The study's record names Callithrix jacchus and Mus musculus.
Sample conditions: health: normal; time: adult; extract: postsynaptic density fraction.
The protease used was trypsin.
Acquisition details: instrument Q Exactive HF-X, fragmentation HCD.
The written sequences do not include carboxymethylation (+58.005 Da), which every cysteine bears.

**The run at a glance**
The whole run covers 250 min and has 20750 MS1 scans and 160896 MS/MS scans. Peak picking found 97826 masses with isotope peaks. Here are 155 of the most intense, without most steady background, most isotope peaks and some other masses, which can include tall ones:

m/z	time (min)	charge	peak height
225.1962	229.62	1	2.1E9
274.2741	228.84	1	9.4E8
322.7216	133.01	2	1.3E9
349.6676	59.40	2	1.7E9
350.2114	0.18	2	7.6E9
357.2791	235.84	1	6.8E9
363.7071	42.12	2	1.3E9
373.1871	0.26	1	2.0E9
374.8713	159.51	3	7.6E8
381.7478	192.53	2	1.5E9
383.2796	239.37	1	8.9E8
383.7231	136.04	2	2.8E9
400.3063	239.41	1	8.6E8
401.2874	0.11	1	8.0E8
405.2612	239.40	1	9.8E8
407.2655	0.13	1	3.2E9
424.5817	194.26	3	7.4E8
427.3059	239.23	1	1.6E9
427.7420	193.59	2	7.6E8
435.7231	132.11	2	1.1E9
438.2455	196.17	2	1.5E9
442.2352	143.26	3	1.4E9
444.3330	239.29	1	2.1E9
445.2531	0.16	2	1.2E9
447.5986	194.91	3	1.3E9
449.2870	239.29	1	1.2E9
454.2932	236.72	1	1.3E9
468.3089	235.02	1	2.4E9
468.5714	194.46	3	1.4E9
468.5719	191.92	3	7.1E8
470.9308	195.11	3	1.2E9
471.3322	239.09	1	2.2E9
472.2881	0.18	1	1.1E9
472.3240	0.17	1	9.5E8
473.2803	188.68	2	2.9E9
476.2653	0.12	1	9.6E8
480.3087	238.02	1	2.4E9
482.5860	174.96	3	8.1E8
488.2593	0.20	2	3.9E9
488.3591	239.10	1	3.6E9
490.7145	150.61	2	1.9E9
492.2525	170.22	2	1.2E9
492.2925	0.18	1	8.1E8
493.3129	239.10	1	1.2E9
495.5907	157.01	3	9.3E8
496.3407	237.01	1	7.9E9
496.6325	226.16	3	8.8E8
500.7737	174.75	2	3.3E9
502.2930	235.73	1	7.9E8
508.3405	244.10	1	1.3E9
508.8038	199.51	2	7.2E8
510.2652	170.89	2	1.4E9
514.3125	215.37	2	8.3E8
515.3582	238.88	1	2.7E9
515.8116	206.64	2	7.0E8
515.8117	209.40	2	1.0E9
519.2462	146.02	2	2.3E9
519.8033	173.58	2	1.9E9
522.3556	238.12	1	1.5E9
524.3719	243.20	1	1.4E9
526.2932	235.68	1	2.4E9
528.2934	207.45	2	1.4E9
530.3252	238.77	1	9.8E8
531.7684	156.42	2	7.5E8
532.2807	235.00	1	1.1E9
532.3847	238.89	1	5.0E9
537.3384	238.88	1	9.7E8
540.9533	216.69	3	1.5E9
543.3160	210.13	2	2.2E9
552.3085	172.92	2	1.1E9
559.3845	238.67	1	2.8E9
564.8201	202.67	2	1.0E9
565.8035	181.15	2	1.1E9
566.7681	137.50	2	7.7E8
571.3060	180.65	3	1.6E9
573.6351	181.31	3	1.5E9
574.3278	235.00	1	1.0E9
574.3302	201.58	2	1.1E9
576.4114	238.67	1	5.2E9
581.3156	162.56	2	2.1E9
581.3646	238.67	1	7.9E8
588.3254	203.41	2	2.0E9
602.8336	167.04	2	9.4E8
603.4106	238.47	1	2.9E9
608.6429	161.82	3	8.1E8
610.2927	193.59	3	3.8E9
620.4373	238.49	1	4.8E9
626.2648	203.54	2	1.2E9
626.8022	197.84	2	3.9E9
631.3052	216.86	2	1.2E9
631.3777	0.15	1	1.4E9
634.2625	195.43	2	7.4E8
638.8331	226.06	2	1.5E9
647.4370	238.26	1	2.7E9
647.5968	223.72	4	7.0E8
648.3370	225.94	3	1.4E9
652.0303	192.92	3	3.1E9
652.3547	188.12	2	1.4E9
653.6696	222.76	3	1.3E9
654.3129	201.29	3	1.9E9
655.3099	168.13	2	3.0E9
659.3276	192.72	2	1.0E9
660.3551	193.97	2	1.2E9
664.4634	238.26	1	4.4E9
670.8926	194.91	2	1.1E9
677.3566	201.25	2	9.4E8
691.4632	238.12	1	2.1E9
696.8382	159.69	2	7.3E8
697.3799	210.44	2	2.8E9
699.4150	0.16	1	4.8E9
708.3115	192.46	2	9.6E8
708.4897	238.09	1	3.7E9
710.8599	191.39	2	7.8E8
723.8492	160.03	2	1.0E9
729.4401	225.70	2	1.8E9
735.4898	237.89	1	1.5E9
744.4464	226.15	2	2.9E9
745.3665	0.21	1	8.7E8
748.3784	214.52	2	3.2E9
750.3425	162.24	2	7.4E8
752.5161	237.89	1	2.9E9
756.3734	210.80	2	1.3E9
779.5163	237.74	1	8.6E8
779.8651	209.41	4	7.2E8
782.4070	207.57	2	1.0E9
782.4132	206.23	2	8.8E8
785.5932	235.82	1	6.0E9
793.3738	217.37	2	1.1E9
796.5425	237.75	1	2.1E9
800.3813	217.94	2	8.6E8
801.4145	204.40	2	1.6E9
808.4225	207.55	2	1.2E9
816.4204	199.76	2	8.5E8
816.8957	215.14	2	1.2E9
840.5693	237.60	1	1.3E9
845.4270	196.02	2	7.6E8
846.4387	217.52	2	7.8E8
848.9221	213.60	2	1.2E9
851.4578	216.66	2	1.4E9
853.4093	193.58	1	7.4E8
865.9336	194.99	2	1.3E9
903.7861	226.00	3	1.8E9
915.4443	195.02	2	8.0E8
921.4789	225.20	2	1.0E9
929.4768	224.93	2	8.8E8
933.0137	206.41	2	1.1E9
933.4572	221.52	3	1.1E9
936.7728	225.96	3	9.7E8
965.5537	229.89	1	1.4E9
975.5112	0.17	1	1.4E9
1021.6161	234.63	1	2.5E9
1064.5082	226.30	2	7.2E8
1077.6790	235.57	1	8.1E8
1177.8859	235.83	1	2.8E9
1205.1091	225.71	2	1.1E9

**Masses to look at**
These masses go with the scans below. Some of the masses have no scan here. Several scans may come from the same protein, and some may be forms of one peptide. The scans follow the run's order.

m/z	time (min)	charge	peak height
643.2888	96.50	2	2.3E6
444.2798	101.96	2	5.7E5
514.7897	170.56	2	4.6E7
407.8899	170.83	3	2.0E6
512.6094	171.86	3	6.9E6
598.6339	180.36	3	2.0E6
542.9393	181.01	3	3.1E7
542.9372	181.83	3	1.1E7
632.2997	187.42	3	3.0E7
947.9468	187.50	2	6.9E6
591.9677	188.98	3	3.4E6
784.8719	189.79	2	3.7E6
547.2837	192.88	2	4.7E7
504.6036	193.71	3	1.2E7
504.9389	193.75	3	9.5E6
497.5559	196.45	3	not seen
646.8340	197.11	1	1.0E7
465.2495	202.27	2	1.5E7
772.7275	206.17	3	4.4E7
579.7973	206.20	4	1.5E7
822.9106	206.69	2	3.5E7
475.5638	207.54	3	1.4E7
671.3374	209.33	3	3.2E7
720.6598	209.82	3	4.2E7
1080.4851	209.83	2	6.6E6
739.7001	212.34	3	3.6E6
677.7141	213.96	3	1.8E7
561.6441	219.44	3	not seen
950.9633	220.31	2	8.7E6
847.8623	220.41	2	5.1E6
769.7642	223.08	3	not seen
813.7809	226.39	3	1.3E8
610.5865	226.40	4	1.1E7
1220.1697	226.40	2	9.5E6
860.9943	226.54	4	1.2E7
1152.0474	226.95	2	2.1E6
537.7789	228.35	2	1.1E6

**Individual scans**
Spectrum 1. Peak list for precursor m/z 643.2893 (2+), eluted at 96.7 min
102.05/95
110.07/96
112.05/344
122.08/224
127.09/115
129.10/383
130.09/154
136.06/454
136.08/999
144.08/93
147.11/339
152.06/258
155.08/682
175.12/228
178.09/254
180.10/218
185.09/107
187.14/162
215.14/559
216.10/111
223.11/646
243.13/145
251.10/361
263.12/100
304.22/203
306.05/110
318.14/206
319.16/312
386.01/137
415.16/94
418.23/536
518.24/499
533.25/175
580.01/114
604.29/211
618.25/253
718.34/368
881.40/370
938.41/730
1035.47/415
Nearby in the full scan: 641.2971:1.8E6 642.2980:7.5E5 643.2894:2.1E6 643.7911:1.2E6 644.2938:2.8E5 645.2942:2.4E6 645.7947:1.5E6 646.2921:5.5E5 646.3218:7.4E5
Plausible peptides:
1) YSPGYNADVGDK 0.99
From: NADH dehydrogenase [ubiquinone] 1 alpha subcomplex subunit 10, mitochondrial (NDUFA10, U3DL36)
Labelled peaks:
ion	m/z
y1	147.11
y3	319.16
y4	418.23
y5	533.25
y6	604.29
y7	718.34
y8	881.40
y9	938.41
y10	1035.47
y10++	518.24
b2	251.10
y1-H2O	129.10
y1-NH3	130.09
a2	223.11
int. PG-CO	127.09
int. PG	155.08
int. SP	185.09
int. PGY	318.14
int. PGYNAD	618.25
immonium Y	136.08

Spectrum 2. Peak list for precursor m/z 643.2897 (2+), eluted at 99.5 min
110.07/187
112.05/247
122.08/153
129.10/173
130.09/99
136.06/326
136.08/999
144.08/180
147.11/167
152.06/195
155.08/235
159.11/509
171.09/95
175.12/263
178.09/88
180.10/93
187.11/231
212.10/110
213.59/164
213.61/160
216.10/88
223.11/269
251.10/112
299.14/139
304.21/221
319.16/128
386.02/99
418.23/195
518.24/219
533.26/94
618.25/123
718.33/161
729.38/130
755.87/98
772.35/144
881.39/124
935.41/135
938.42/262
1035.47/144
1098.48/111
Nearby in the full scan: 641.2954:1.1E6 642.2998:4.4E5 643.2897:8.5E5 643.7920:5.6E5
The same precursor as scan 1, but 3 min later. The peaks in common include that scan's y3, y4, y5, y7, y8, y9, y10 and y10++.
Plausible peptides:
1) YSPGYNADVGDK 0.99
From: NADH dehydrogenase [ubiquinone] 1 alpha subcomplex subunit 10, mitochondrial (NDUFA10, U3DL36)
Labelled peaks:
ion	m/z
y1	147.11
y3	319.16
y4	418.23
y5	533.26
y7	718.33
y8	881.39
y9	938.42
y10	1035.47
y10++	518.24
b2	251.10
y1-H2O	129.10
y1-NH3	130.09
a2	223.11
int. PGYNAD	618.25
immonium Y	136.08

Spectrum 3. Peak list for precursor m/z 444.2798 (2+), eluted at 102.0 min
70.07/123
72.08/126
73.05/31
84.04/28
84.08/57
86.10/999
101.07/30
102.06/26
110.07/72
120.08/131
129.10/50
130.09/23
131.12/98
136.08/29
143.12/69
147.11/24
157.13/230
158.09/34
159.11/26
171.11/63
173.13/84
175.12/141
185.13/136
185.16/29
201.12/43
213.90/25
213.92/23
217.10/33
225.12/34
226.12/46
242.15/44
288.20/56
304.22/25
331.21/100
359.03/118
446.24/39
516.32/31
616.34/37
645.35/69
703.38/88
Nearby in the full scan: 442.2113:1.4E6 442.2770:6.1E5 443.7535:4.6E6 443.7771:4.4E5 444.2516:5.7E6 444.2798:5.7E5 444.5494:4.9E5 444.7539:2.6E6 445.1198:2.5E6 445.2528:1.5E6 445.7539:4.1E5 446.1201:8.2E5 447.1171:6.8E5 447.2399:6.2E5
Plausible peptides: no peptide assigned

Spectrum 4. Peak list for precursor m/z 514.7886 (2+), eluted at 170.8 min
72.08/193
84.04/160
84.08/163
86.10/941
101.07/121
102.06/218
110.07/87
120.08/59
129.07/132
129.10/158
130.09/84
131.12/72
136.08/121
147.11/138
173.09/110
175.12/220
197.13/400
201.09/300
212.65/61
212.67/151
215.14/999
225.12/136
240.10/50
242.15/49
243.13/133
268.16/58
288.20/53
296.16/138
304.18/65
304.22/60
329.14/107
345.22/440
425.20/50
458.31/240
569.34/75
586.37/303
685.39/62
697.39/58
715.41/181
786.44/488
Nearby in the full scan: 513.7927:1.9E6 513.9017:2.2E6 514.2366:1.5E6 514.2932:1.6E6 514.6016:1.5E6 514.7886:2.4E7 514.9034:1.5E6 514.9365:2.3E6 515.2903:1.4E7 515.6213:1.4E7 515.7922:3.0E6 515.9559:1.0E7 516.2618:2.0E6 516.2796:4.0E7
Plausible peptides:
1) EIAEQLGLR 0.99
From: NADH dehydrogenase [ubiquinone] 1 alpha subcomplex subunit 10, mitochondrial (NDUFA10, U3DL36)
Labelled peaks:
ion	m/z
y1	175.12
y2	288.20
y3	345.22
y4	458.31
y5	586.37
y6	715.41
y7	786.44
b2	243.13
y5-NH3	569.34
y6-H2O	697.39
b2-H2O	225.12
b3-H2O	296.16
b4-H2O	425.20
a1	102.06
a2	215.14
int. AE-CO	173.09
int. AE	201.09
int. QL	242.15
int. AEQ	329.14
immonium E-H2O	84.04
immonium L/I	86.10
immonium Q	101.07

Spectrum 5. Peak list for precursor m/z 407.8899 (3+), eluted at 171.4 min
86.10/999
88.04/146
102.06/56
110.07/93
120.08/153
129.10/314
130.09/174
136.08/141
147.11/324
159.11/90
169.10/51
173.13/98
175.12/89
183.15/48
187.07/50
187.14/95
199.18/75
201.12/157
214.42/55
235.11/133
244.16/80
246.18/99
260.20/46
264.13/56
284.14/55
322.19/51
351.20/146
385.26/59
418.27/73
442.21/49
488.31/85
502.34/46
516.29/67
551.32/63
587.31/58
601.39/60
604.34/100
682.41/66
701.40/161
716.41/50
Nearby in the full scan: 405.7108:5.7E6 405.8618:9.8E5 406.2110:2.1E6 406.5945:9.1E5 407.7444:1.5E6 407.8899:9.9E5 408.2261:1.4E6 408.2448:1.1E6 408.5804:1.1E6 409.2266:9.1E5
Plausible peptides:
1) KIFLPEMSEK 0.60
From: NADH dehydrogenase [ubiquinone] 1 alpha subcomplex subunit 10, mitochondrial (NDUFA10, U3DL36), if the peptide is right
Labelled peaks:
ion	m/z
y1	147.11
b4	502.34
y1-H2O	129.10
y1-NH3	130.09
immonium L/I	86.10
immonium E	102.06
immonium F	120.08

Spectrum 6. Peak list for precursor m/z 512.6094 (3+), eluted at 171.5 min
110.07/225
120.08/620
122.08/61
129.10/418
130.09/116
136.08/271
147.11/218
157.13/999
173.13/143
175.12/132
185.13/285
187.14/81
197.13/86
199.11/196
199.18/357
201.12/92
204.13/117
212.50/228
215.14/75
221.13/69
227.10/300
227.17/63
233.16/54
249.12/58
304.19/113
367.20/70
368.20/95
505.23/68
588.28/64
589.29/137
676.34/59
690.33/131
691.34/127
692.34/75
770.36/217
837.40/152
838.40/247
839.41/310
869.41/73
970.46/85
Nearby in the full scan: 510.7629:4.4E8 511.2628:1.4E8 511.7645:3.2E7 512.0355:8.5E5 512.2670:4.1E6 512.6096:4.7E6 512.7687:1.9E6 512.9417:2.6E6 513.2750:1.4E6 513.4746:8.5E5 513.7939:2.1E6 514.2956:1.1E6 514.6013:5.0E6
Plausible peptides:
1) LIPEITVGAHQSDR 0.85
From: NADH dehydrogenase [ubiquinone] 1 alpha subcomplex subunit 10, mitochondrial (NDUFA10, U3DL36)
Labelled peaks:
ion	m/z
y1	175.12
y4	505.23
y7	770.36
y8	869.41
y9	970.46
b2	227.17
a2	199.18
immonium H	110.07

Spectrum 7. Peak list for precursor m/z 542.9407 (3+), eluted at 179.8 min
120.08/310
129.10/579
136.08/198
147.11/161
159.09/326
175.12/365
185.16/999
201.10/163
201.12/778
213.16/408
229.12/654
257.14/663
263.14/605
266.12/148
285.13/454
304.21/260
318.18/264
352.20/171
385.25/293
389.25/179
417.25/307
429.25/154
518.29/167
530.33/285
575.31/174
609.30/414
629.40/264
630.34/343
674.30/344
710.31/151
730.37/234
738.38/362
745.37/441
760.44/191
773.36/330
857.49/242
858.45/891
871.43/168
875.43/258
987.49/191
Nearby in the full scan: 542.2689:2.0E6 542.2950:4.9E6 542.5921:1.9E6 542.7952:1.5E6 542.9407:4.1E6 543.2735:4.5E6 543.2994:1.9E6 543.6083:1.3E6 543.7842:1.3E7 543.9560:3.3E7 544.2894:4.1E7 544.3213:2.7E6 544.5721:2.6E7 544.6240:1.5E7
Plausible peptides:
1) HFPEAGIHYADLTR 0.99
From: NADH dehydrogenase [ubiquinone] 1 alpha subcomplex subunit 10, mitochondrial (NDUFA10, U3DL36)
Labelled peaks:
ion	m/z
y1	175.12
y3	389.25
y5	575.31
y6	738.38
y7	875.43
y13++	745.37
b2	285.13
b8-H2O	871.43
a2	257.14
immonium F	120.08
immonium Y	136.08

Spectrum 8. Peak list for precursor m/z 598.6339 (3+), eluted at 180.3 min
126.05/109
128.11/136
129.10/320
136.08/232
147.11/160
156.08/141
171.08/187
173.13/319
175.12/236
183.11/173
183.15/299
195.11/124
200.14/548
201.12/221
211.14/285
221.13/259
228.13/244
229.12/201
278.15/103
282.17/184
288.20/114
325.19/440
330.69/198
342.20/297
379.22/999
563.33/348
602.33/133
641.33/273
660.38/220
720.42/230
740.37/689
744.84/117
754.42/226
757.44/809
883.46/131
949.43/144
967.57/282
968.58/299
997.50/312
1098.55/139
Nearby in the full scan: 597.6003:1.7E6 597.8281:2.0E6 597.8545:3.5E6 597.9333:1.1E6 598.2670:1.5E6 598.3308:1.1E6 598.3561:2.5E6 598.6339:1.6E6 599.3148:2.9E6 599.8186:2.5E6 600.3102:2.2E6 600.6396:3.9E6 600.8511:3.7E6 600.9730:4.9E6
Plausible peptides:
1) ADFQEPSAEVPRPITH 0.60
From: OCIA domain-containing protein 1 (OCIAD1, A0A8I3W0H8), if the peptide is right
Labelled peaks:
ion	m/z
y1	156.08
y6	720.42
y11++	602.33

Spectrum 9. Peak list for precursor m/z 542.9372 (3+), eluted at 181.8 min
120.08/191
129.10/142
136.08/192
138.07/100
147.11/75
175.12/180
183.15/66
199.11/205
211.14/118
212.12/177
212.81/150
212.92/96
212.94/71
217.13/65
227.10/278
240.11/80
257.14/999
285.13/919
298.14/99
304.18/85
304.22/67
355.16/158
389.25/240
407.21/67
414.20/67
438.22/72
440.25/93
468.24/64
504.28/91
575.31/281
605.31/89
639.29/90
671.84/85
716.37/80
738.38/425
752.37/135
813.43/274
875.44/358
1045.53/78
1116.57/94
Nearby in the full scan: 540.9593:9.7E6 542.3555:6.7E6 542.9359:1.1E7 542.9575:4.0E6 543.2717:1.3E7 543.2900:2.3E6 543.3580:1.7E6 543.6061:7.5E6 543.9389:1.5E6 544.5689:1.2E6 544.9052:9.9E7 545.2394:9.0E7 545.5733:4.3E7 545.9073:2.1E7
The same precursor as scan 7, but 2 min later. The peaks in common include that scan's b2, y1, y3, y5, y6 and y7.
Plausible peptides:
1) HFPEAGIHYADLTR 0.99
From: NADH dehydrogenase [ubiquinone] 1 alpha subcomplex subunit 10, mitochondrial (NDUFA10, U3DL36)
Labelled peaks:
ion	m/z
y1	175.12
y3	389.25
y4	504.28
y5	575.31
y6	738.38
y7	875.44
y7++	438.22
y9	1045.53
y10	1116.57
y12++	671.84
b2	285.13
b6	639.29
b7	752.37
a2	257.14
int. PE-CO	199.11
int. PE	227.10
int. PEA	298.14
int. PEAG	355.16
int. PEAGI	468.24
int. PEAGIH	605.31
immonium F	120.08
immonium Y	136.08

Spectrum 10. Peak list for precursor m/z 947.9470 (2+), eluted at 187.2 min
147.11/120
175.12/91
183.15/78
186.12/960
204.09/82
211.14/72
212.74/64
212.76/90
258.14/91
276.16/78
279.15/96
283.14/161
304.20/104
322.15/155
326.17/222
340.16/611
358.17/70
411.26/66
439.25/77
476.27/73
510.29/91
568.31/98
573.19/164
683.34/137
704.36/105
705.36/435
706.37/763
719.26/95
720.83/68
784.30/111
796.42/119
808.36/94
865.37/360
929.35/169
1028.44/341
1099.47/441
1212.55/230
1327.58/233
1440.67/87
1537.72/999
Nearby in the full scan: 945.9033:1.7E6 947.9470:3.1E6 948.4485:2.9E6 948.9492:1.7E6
Plausible peptides:
1) GDGKPLDIAYGGNCSLEK 0.99
From: NADH dehydrogenase [ubiquinone] 1 alpha subcomplex subunit 10, mitochondrial (NDUFA10, U3DL36)
Labelled peaks:
ion	m/z
y1	147.11
y2	276.16
y4	476.27
y7	808.36
y8	865.37
y9	1028.44
y10	1099.47
y11	1212.55
y12	1327.58
y13	1440.67
y13++	720.83
y14	1537.72
b4	358.17
b6	568.31
b7	683.34
b8	796.42
y2-H2O	258.14
b4-H2O	340.16
int. PL-CO	183.15
int. GK	186.12
int. PL	211.14
int. PLD	326.17
int. PLDI	439.25
int. PLDIA	510.29

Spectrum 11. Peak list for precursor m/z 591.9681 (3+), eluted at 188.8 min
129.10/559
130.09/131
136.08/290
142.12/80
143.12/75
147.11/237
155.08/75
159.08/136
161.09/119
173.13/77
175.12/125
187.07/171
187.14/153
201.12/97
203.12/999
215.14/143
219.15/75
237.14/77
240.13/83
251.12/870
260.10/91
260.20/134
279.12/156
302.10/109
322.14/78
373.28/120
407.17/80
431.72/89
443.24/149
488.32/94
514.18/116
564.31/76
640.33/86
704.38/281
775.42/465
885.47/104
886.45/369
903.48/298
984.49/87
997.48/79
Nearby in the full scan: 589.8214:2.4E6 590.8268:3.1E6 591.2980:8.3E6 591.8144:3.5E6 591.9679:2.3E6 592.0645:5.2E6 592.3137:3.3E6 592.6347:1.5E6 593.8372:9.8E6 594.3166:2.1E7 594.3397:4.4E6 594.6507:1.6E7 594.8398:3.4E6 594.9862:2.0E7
Plausible peptides:
1) ITSAYLQDIEN[Deamidated]SYKK 0.70
From: NADH dehydrogenase [ubiquinone] 1 alpha subcomplex subunit 10, mitochondrial (NDUFA10, U3DL36), if the peptide is right
Labelled peaks:
ion	m/z
y1	147.11
y5	640.33
y8	997.48
b2	215.14
y1-H2O	129.10
y1-NH3	130.09
a2	187.14
immonium Y	136.08

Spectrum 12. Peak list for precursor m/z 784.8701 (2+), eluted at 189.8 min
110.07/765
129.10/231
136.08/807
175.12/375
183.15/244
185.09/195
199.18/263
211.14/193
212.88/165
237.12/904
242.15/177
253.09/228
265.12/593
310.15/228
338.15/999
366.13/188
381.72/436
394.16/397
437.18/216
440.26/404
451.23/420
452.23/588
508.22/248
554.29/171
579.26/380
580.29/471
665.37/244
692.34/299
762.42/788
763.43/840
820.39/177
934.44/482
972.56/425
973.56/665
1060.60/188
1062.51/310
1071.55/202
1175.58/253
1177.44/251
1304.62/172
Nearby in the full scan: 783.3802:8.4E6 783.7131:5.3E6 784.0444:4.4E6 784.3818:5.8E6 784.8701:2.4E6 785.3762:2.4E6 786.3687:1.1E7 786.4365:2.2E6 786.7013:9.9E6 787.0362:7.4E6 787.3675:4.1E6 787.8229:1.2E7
Plausible peptides:
1) TYELQNQLAACTR 0.99
From: Fibronectin type III and SPRY domain-containing protein 1 (FSD1, U3CCK0)
Labelled peaks:
ion	m/z
y1	175.12
y3	437.18
y4	508.22
y5	579.26
y6	692.34
y7	820.39
y8	934.44
y9	1062.51
y10	1175.58
y11	1304.62
b2	265.12
b3	394.16
a2	237.12
immonium Y	136.08
Probably co-isolated: HDYVEDSSEGGLSPLPPQPPAR (3+, m/z 783.37): b2 253.09, y4 440.26, y6 665.37, y7 762.42, y9 972.56

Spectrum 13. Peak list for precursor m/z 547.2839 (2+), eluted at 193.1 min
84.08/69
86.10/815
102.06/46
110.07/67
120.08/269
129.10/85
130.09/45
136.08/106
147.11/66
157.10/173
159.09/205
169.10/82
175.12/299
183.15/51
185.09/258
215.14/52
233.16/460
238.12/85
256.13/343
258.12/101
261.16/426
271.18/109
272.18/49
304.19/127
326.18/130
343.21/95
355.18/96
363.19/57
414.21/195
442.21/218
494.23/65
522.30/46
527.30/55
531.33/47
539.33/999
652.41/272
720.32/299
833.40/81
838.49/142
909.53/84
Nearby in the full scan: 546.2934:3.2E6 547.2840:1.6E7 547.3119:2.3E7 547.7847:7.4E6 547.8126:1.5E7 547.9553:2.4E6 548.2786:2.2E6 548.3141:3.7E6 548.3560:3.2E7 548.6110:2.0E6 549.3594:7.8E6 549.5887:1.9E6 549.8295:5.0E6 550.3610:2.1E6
Plausible peptides:
1) IFLPEMSEK 0.99
From: NADH dehydrogenase [ubiquinone] 1 alpha subcomplex subunit 10, mitochondrial (NDUFA10, U3DL36)
Labelled peaks:
ion	m/z
y1	147.11
y3	363.19
y4	494.23
y6	720.32
y7	833.40
b2	261.16
y1-H2O	129.10
y1-NH3	130.09
a2	233.16
immonium K-NH3	84.08
immonium L/I	86.10
immonium E	102.06
immonium F	120.08
Probably co-isolated: SPAWIPVPAR (2+, m/z 547.31): y1 175.12, b2 185.09, b3 256.13, y3 343.21, b4 442.21, y5 539.33, y6 652.41, y7 838.49, y8 909.53

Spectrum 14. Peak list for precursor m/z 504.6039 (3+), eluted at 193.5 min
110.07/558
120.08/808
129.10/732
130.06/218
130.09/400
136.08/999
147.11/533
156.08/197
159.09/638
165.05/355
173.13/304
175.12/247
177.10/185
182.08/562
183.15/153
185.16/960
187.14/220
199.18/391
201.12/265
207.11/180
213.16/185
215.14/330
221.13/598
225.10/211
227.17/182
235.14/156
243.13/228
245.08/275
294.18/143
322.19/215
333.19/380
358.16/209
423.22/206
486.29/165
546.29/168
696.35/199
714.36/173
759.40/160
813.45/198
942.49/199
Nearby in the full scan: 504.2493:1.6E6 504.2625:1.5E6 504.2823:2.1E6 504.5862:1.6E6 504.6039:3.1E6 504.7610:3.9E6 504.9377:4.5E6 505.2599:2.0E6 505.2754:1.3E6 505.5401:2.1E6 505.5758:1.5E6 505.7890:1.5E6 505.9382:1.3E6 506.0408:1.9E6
Plausible peptides:
1) VIEDIEYVKFEK 0.90
From: NADH dehydrogenase [ubiquinone] 1 alpha subcomplex subunit 10, mitochondrial (NDUFA10, U3DL36)
Labelled peaks:
ion	m/z
y1	147.11
y3	423.22
y6	813.45
y7	942.49
b2	213.16
y1-H2O	129.10
y1-NH3	130.09
a2	185.16
int. IED	358.16
immonium F	120.08
immonium Y	136.08

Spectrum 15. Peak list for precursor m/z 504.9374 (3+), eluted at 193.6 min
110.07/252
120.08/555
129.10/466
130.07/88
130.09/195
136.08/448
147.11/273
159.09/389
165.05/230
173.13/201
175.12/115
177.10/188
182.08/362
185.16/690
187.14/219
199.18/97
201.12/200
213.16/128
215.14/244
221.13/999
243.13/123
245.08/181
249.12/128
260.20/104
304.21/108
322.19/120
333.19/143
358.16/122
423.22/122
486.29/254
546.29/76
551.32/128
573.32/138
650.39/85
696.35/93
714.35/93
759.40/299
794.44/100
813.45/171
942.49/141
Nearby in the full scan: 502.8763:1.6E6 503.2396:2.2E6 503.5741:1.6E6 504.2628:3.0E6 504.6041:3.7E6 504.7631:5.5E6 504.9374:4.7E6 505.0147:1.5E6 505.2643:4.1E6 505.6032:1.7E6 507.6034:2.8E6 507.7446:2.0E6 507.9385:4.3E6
Plausible peptides:
1) VIEDIEYVKFEK with an M+1 precursor 0.99
From: NADH dehydrogenase [ubiquinone] 1 alpha subcomplex subunit 10, mitochondrial (NDUFA10, U3DL36)
Labelled peaks:
ion	m/z
y1	147.11
y3	423.22
y4	551.32
y5	650.39
y6	813.45
y7	942.49
b2	213.16
y1-H2O	129.10
y1-NH3	130.09
a2	185.16
int. IED	358.16
immonium F	120.08
immonium Y	136.08

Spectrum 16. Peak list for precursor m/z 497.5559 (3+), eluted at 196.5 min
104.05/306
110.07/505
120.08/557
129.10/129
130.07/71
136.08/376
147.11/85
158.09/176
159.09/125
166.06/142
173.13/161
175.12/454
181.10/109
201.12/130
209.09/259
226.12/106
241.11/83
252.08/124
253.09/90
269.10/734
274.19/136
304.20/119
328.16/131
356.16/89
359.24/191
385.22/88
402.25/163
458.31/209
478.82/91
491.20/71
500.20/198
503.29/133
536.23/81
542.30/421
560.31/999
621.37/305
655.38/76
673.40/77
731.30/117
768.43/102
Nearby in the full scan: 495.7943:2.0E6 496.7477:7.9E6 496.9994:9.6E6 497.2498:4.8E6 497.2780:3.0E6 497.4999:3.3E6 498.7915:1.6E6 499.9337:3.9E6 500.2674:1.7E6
Plausible peptides: no peptide assigned

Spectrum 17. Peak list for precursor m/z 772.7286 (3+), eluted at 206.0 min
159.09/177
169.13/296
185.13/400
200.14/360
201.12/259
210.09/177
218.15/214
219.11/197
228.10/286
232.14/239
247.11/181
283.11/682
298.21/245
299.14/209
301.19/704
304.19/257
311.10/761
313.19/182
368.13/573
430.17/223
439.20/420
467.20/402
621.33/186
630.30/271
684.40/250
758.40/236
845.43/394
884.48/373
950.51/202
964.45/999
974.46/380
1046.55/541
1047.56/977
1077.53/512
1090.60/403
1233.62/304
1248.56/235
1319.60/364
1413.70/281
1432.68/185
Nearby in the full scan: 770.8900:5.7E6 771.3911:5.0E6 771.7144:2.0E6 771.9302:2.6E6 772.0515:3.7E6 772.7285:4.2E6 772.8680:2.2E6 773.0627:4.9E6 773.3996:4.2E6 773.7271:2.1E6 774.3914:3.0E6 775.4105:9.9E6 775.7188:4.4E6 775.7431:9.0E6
Plausible peptides:
1) KIDGQQTIIACIESHQFQAK 0.90
From: F-actin-capping protein subunit alpha-2 (CAPZA2, Q2QLG4)
Labelled peaks:
ion	m/z
y2	218.15
y5	621.33
y6	758.40
y7	845.43
y8	974.46
y10	1248.56
y11	1319.60
y12	1432.68
b8	884.48
y2-H2O	200.14
y2-NH3	201.12

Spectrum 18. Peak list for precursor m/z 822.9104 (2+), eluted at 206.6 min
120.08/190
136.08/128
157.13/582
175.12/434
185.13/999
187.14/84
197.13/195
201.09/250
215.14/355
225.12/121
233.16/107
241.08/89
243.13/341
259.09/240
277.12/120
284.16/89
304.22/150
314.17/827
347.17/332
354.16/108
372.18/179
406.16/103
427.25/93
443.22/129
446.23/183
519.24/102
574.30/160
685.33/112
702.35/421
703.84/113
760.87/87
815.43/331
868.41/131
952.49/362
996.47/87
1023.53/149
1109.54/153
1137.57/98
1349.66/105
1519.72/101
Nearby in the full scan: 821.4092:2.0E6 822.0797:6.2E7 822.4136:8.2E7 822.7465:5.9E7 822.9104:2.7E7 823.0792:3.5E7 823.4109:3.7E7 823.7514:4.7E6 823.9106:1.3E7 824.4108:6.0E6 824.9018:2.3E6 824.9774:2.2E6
Plausible peptides:
1) ITSAYLQDIENSYK 0.90
From: NADH dehydrogenase [ubiquinone] 1 alpha subcomplex subunit 10, mitochondrial (NDUFA10, U3DL36)
Labelled peaks:
ion	m/z
y7	868.41
y8	996.47
y9	1109.54
b2	215.14
b2-H2O	197.13
b3-H2O	284.16
a2	187.14
immonium Y	136.08

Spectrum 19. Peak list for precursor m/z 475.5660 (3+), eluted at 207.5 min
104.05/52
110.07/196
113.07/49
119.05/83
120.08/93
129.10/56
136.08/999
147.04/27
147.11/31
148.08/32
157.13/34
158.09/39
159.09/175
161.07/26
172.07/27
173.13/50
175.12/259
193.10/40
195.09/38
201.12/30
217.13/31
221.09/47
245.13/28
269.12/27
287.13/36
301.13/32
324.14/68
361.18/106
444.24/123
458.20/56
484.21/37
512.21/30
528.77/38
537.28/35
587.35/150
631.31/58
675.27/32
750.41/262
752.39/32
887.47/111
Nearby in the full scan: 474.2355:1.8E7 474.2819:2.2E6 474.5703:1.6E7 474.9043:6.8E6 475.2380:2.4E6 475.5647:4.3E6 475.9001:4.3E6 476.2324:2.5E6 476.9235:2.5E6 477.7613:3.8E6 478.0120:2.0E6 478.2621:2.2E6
Plausible peptides:
1) YGMWHYLLGER 0.99
From: NADH dehydrogenase [ubiquinone] 1 alpha subcomplex subunit 10, mitochondrial (NDUFA10, U3DL36)
Labelled peaks:
ion	m/z
y1	175.12
y3	361.18
y5	587.35
y6	750.41
y7	887.47
y7++	444.24
y8++	537.28
y10++	631.31
b2	221.09
b5	675.27
y1-NH3	158.09
y2-NH3	287.13
y8-NH3++	528.77
a2	193.10
int. HY	301.13
int. WH	324.14
int. GMWH	512.21
immonium M	104.05
immonium H	110.07
immonium Y	136.08
immonium W	159.09

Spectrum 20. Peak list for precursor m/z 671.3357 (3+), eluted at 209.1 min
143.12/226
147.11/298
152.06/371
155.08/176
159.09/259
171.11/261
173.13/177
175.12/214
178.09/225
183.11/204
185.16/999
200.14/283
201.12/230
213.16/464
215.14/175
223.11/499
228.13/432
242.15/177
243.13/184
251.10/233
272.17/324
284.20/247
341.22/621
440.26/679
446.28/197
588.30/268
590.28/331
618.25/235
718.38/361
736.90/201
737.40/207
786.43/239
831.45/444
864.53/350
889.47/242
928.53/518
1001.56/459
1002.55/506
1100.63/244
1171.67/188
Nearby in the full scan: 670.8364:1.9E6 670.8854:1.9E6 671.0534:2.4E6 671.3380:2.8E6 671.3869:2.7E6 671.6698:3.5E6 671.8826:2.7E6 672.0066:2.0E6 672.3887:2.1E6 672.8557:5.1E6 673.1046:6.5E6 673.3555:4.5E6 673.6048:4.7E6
Plausible peptides:
1) YSPGYNADVGDKWIWLK 0.60
From: NADH dehydrogenase [ubiquinone] 1 alpha subcomplex subunit 10, mitochondrial (NDUFA10, U3DL36), if the peptide is right
Labelled peaks:
ion	m/z
y1	147.11
y3	446.28
b2	251.10
a2	223.11
immonium W	159.09

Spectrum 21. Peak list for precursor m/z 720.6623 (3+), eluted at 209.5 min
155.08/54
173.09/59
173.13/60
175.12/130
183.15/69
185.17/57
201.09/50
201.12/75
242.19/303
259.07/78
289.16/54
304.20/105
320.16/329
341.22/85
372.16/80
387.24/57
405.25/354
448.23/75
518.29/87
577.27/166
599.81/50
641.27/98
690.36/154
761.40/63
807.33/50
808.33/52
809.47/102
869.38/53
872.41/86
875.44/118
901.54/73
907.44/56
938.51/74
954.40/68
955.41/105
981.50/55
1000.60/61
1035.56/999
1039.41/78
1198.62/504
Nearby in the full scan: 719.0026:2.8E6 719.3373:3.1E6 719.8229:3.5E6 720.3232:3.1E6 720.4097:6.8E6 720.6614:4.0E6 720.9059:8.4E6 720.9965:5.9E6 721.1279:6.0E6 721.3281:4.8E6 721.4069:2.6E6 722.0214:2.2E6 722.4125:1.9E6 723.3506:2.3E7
Plausible peptides:
1) EATDPRPCEVENAIESWR 0.90
From: F-actin-capping protein subunit alpha-2 (CAPZA2, Q2QLG4)
Labelled peaks:
ion	m/z
y1	175.12
y3	448.23
y4	577.27
y5	690.36
y6	761.40
y7	875.44
y14++	872.41
b2	201.09
b9-H2O	1039.41
a2	173.09

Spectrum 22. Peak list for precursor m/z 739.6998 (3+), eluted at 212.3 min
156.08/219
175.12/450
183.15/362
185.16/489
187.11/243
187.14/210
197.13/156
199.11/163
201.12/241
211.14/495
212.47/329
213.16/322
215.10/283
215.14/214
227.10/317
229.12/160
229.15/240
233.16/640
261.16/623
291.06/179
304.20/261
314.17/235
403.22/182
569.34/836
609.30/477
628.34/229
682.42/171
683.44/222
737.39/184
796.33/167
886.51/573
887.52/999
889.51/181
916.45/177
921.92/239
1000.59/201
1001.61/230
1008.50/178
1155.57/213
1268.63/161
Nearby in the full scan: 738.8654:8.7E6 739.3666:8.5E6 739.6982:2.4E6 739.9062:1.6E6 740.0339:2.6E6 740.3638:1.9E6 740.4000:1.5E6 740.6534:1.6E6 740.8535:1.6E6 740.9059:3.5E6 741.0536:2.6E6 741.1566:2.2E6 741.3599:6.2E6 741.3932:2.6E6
Plausible peptides:
1) IFLPEMSEKCEILQYSAR with an M+2 precursor 0.50
From: NADH dehydrogenase [ubiquinone] 1 alpha subcomplex subunit 10, mitochondrial (NDUFA10, U3DL36), if the peptide is right
Labelled peaks:
ion	m/z
y1	175.12
y6	737.39
y10	1268.63
b2	261.16
a2	233.16

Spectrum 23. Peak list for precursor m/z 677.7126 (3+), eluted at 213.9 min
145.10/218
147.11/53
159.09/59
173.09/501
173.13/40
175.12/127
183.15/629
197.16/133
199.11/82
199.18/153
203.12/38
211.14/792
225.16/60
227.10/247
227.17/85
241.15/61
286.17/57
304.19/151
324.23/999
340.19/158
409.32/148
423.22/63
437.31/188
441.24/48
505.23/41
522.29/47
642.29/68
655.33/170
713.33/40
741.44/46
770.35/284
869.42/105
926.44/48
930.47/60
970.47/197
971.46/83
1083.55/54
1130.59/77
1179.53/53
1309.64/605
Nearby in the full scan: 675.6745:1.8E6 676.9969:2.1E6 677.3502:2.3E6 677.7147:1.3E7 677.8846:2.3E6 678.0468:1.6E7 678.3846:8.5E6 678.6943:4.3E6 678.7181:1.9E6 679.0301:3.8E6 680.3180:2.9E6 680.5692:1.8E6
Relative to scan 6, the neutral mass is about 495.31 Da heavier. Recurring here: that scan's y1, y4, y7, y8 and y9.
Plausible peptides:
1) TAIPILIPEITVGAHQSDR 0.99
From: NADH dehydrogenase [ubiquinone] 1 alpha subcomplex subunit 10, mitochondrial (NDUFA10, U3DL36)
Labelled peaks:
ion	m/z
y1	175.12
y4	505.23
y5	642.29
y6	713.33
y7	770.35
y8	869.42
y9	970.47
y10	1083.55
y12	1309.64
y12++	655.33
b2	173.09
b3	286.17
a2	145.10
int. IPI	324.23
int. IPE	340.19
int. IPIL	437.31

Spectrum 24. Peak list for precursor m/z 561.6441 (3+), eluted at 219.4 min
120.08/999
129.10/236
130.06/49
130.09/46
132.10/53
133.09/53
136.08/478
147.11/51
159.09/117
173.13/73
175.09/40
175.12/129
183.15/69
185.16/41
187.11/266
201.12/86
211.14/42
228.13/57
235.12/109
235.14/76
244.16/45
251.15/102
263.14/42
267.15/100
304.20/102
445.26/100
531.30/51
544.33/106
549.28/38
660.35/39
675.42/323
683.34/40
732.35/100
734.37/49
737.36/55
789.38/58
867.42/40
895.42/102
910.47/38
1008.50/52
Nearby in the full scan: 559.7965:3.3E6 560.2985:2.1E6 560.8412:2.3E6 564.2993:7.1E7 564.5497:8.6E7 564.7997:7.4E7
Plausible peptides:
1) KVTICEYLPPHLVI 0.75
From: NADH dehydrogenase [ubiquinone] 1 alpha subcomplex subunit 10, mitochondrial (NDUFA10, U3DL36), if the peptide is right
Labelled peaks:
ion	m/z
y1	132.10
y6	675.42
b6	732.35
b7	895.42
b8	1008.50
b2-NH3	211.14
a7	867.42
int. LPPH	445.26
int. PPHLV	544.33
immonium Y	136.08

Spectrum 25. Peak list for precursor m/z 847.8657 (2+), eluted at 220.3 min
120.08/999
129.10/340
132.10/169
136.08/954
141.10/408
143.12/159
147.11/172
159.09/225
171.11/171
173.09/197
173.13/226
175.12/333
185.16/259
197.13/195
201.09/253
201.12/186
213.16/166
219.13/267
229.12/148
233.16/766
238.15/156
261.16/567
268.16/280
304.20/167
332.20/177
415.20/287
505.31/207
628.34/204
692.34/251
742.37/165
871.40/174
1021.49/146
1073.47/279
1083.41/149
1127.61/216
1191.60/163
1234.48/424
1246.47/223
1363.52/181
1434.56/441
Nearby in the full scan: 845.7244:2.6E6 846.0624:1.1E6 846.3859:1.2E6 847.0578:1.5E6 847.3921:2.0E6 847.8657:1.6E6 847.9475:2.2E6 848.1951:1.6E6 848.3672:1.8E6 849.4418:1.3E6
Plausible peptides:
1) LFAECSDESFWFR 0.99
From: OCIA domain-containing protein 1 (OCIAD1, A0A8I3W0H8)
Labelled peaks:
ion	m/z
y1	175.12
y5	742.37
y6	871.40
y8	1073.47
y9	1234.48
y10	1363.52
y11	1434.56
b2	261.16
b3	332.20
a2	233.16
a3	304.20
int. AE-CO	173.09
int. AE	201.09
immonium F	120.08
immonium W	159.09

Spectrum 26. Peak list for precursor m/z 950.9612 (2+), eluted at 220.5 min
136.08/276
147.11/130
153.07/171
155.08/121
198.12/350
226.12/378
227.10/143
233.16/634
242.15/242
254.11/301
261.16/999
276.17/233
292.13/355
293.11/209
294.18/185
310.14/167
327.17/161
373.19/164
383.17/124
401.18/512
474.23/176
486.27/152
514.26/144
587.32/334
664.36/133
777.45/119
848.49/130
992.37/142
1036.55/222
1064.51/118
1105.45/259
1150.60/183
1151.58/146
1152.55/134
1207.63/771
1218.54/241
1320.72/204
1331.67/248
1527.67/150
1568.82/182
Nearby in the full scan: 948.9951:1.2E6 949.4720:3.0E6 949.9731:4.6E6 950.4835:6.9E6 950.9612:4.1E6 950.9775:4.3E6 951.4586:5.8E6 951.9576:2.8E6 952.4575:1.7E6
Plausible peptides:
1) IFLPEMSEKCEILQY 0.60
From: NADH dehydrogenase [ubiquinone] 1 alpha subcomplex subunit 10, mitochondrial (NDUFA10, U3DL36), if the peptide is right
Labelled peaks:
ion	m/z
y2	310.14
y12	1527.67
b2	261.16
y2-H2O	292.13
y2-NH3	293.11
b10-H2O	1218.54
a2	233.16
immonium Y	136.08

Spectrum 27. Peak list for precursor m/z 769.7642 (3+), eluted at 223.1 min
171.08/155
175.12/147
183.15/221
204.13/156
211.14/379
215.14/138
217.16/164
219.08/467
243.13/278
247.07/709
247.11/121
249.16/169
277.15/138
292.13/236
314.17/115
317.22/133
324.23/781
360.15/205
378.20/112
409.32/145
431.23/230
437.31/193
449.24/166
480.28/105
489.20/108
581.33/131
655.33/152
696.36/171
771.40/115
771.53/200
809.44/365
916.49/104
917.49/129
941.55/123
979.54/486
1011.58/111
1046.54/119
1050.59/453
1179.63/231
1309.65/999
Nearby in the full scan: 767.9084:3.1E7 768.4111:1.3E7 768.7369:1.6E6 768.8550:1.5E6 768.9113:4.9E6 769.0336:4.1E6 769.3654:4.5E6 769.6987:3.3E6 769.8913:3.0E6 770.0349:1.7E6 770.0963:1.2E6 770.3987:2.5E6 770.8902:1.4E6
Compared with scan 23, this peptide measures about 276.15 Da heavier. Recurring here: scan 23's y1, y12 and y12++. Shifted by that mass: scan 23's b2 to 449.24 (b4 here).
Plausible peptides:
1) LYTAIPILIPEITVGAHQSDR 0.80
From: NADH dehydrogenase [ubiquinone] 1 alpha subcomplex subunit 10, mitochondrial (NDUFA10, U3DL36), if the peptide is right
Labelled peaks:
ion	m/z
y1	175.12
y12	1309.65
y12++	655.33
b2	277.15
b3	378.20
b4	449.24
y3-NH3	360.15
b4-H2O	431.23
a2	249.16
int. IPI	324.23
int. IPIL	437.31

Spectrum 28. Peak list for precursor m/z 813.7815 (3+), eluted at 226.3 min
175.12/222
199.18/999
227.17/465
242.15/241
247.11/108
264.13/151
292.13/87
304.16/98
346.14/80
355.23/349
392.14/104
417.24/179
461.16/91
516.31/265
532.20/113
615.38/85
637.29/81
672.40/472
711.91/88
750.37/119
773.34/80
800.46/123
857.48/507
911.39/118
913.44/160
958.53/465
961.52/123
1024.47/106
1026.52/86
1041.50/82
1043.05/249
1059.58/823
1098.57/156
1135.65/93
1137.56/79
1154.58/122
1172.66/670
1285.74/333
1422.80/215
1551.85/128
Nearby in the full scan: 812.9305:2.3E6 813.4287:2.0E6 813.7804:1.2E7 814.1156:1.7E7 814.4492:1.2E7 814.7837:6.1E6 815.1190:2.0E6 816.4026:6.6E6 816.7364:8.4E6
Plausible peptides:
1) LLQYADALEHLLTTGQGVVLER 0.99
From: NADH dehydrogenase [ubiquinone] 1 alpha subcomplex subunit 10, mitochondrial (NDUFA10, U3DL36)
Labelled peaks:
ion	m/z
y1	175.12
y3	417.24
y4	516.31
y5	615.38
y6	672.40
y7	800.46
y8	857.48
y9	958.53
y10	1059.58
y11	1172.66
y12	1285.74
y13	1422.80
y13++	711.91
y14	1551.85
y18++	961.52
y19++	1043.05
b2	227.17
b3	355.23
b10	1154.58
y20-NH3++	1098.57
b10-NH3	1137.56
a2	199.18
int. LQ	242.15
int. QY-CO	264.13
int. QY	292.13

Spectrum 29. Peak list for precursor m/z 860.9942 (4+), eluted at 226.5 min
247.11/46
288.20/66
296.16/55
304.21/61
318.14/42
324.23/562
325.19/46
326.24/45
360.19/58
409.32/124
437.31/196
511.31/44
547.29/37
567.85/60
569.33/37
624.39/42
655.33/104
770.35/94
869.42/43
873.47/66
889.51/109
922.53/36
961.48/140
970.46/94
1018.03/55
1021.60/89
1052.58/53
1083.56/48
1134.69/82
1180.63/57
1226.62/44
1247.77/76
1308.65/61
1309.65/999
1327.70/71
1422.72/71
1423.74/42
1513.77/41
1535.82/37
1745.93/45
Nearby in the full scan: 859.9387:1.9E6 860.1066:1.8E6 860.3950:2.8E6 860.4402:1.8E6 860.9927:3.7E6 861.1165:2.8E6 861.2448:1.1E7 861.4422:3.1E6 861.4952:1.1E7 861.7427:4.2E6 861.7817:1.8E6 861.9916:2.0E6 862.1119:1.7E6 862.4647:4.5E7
Relative to scan 23, the neutral mass is about 1409.83 Da heavier. Recurring here: scan 23's y7, y8, y9, y10, y12 and y12++.
Plausible peptides:
1) LLVQDKPQVLLYTAIPILIPEITVGAHQSDR 0.90
From: NADH dehydrogenase [ubiquinone] 1 alpha subcomplex subunit 10, mitochondrial (NDUFA10, U3DL36)
Labelled peaks:
ion	m/z
y7	770.35
y8	869.42
y9	970.46
y10	1083.56
y12	1309.65
y12++	655.33
y13	1422.72
y14	1535.82
y16	1745.93
y16++	873.47
b3	326.24
b5	569.33
b8	922.53
b9	1021.60
b9++	511.31
b10	1134.69
b10++	567.85
b11	1247.77
b11++	624.39
int. IPI	324.23
int. PQV	325.19
int. IPIL	437.31

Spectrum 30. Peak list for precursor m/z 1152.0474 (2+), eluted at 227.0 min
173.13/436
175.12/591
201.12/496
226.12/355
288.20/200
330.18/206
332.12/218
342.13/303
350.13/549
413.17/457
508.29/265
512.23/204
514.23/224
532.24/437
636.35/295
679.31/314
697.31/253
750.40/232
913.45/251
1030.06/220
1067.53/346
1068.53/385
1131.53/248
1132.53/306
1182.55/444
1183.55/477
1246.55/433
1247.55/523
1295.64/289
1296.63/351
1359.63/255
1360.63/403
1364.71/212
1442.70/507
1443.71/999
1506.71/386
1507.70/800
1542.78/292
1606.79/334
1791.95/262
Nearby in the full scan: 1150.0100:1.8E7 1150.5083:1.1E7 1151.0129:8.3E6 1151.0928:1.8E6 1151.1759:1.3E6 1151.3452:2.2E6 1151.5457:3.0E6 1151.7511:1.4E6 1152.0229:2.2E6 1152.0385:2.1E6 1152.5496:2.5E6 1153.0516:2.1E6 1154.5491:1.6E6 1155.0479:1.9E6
Plausible peptides:
1) SIFSDFVFLDAM[Oxidation]YNQGYIR with an M+1 precursor 0.99
From: NADH dehydrogenase [ubiquinone] 1 alpha subcomplex subunit 10, mitochondrial (NDUFA10, U3DL36)
Labelled peaks:
ion	m/z
y1	175.12
y2	288.20
y4	508.29
y5	636.35
y6	750.40
y7	913.45
y9	1131.53
y10	1246.55
y11	1359.63
y12	1506.71
b2	201.12
b6	697.31
y9-CH4SO	1067.53
y10-CH4SO	1182.55
y11-CH4SO	1295.64
y12-CH4SO	1442.70
b3-H2O	330.18
b5-H2O	532.24
b6-H2O	679.31
a2	173.13
int. FSD-H2O	332.12
int. FSD	350.13
y9-CH4SO iso1	1068.53
y9 iso1	1132.53
y10-CH4SO iso1	1183.55
y10 iso1	1247.55
y11-CH4SO iso1	1296.63
y11 iso1	1360.63
y12-CH4SO iso1	1443.71
y12 iso1	1507.70

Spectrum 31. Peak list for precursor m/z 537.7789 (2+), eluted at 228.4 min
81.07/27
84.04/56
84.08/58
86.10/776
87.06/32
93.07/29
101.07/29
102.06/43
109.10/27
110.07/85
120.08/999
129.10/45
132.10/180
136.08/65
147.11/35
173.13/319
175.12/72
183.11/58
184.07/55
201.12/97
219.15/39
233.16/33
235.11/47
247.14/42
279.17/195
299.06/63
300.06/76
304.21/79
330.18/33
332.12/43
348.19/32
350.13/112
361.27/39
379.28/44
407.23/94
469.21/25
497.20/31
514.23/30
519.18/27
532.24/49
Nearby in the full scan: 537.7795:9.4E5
Plausible peptides:
1) SIFSDFVFL 0.95
From: NADH dehydrogenase [ubiquinone] 1 alpha subcomplex subunit 10, mitochondrial (NDUFA10, U3DL36)
Labelled peaks:
ion	m/z
y1	132.10
y2	279.17
b2	201.12
b3	348.19
b2-H2O	183.11
b3-H2O	330.18
b5-H2O	532.24
a2	173.13
int. FV-CO	219.15
int. FS	235.11
int. FV	247.14
int. FSD-H2O	332.12
int. FSD	350.13
int. FSDF	497.20
immonium L/I	86.10
immonium F	120.08

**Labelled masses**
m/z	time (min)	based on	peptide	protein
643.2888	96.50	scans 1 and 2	YSPGYNADVGDK	NDUFA10
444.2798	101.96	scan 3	unknown	-
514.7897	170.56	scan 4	EIAEQLGLR	NDUFA10
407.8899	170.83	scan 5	KIFLPEMSEK (uncertain)	NDUFA10, if the peptide is right
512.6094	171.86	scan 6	LIPEITVGAHQSDR	NDUFA10
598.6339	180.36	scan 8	ADFQEPSAEVPRPITH (uncertain)	OCIAD1, if the peptide is right
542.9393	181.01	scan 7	HFPEAGIHYADLTR	NDUFA10
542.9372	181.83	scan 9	HFPEAGIHYADLTR	NDUFA10
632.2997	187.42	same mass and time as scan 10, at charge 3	GDGKPLDIAYGGNCSLEK	NDUFA10
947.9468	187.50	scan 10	GDGKPLDIAYGGNCSLEK	NDUFA10
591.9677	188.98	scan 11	ITSAYLQDIEN[Deamidated]SYKK (uncertain)	NDUFA10, if the peptide is right
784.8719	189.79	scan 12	TYELQNQLAACTR	FSD1
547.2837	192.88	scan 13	IFLPEMSEK	NDUFA10
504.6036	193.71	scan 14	VIEDIEYVKFEK	NDUFA10
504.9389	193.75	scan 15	VIEDIEYVKFEK with an M+1 precursor	NDUFA10
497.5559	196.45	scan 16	unknown	-
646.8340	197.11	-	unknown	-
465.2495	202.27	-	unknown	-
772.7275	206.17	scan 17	KIDGQQTIIACIESHQFQAK	CAPZA2
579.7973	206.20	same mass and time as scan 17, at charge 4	KIDGQQTIIACIESHQFQAK	CAPZA2
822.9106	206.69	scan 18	ITSAYLQDIENSYK	NDUFA10
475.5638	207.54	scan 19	YGMWHYLLGER	NDUFA10
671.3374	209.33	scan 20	YSPGYNADVGDKWIWLK (uncertain)	NDUFA10, if the peptide is right
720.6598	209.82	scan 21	EATDPRPCEVENAIESWR	CAPZA2
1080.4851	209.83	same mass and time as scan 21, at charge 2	EATDPRPCEVENAIESWR	CAPZA2
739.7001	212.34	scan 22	IFLPEMSEKCEILQYSAR with an M+2 precursor (only a guess)	NDUFA10, if the peptide is right
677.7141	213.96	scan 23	TAIPILIPEITVGAHQSDR	NDUFA10
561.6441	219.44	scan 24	KVTICEYLPPHLVI (uncertain)	NDUFA10, if the peptide is right
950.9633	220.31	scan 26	IFLPEMSEKCEILQY (uncertain)	NDUFA10, if the peptide is right
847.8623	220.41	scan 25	LFAECSDESFWFR	OCIAD1
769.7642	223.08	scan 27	LYTAIPILIPEITVGAHQSDR (uncertain)	NDUFA10, if the peptide is right
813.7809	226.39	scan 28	LLQYADALEHLLTTGQGVVLER	NDUFA10
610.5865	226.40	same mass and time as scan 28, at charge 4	LLQYADALEHLLTTGQGVVLER	NDUFA10
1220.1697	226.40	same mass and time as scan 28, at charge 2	LLQYADALEHLLTTGQGVVLER	NDUFA10
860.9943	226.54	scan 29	LLVQDKPQVLLYTAIPILIPEITVGAHQSDR	NDUFA10
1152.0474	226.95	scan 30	SIFSDFVFLDAM[Oxidation]YNQGYIR with an M+1 precursor	NDUFA10
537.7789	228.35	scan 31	SIFSDFVFL	NDUFA10

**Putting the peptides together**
- Scans 1, 2, 4, 6, 7, 9, 10, 13, 14, 15, 18, 19, 23, 28, 29, 30 and 31: 14 peptides of NADH dehydrogenase [ubiquinone] 1 alpha subcomplex subunit 10, mitochondrial (NDUFA10, U3DL36). These scans cover residues 38-48, 76-116, 140-180, 229-242, 244-252, 269-280, 296-326 and 339-350 of its 355 residues. Scans 5, 11, 20, 22, 24, 26 and 27 may belong here too.
- Scans 17 and 21: 2 peptides of F-actin-capping protein subunit alpha-2 (CAPZA2, Q2QLG4). These scans cover residues 104-121 and 147-166 of its 286 residues.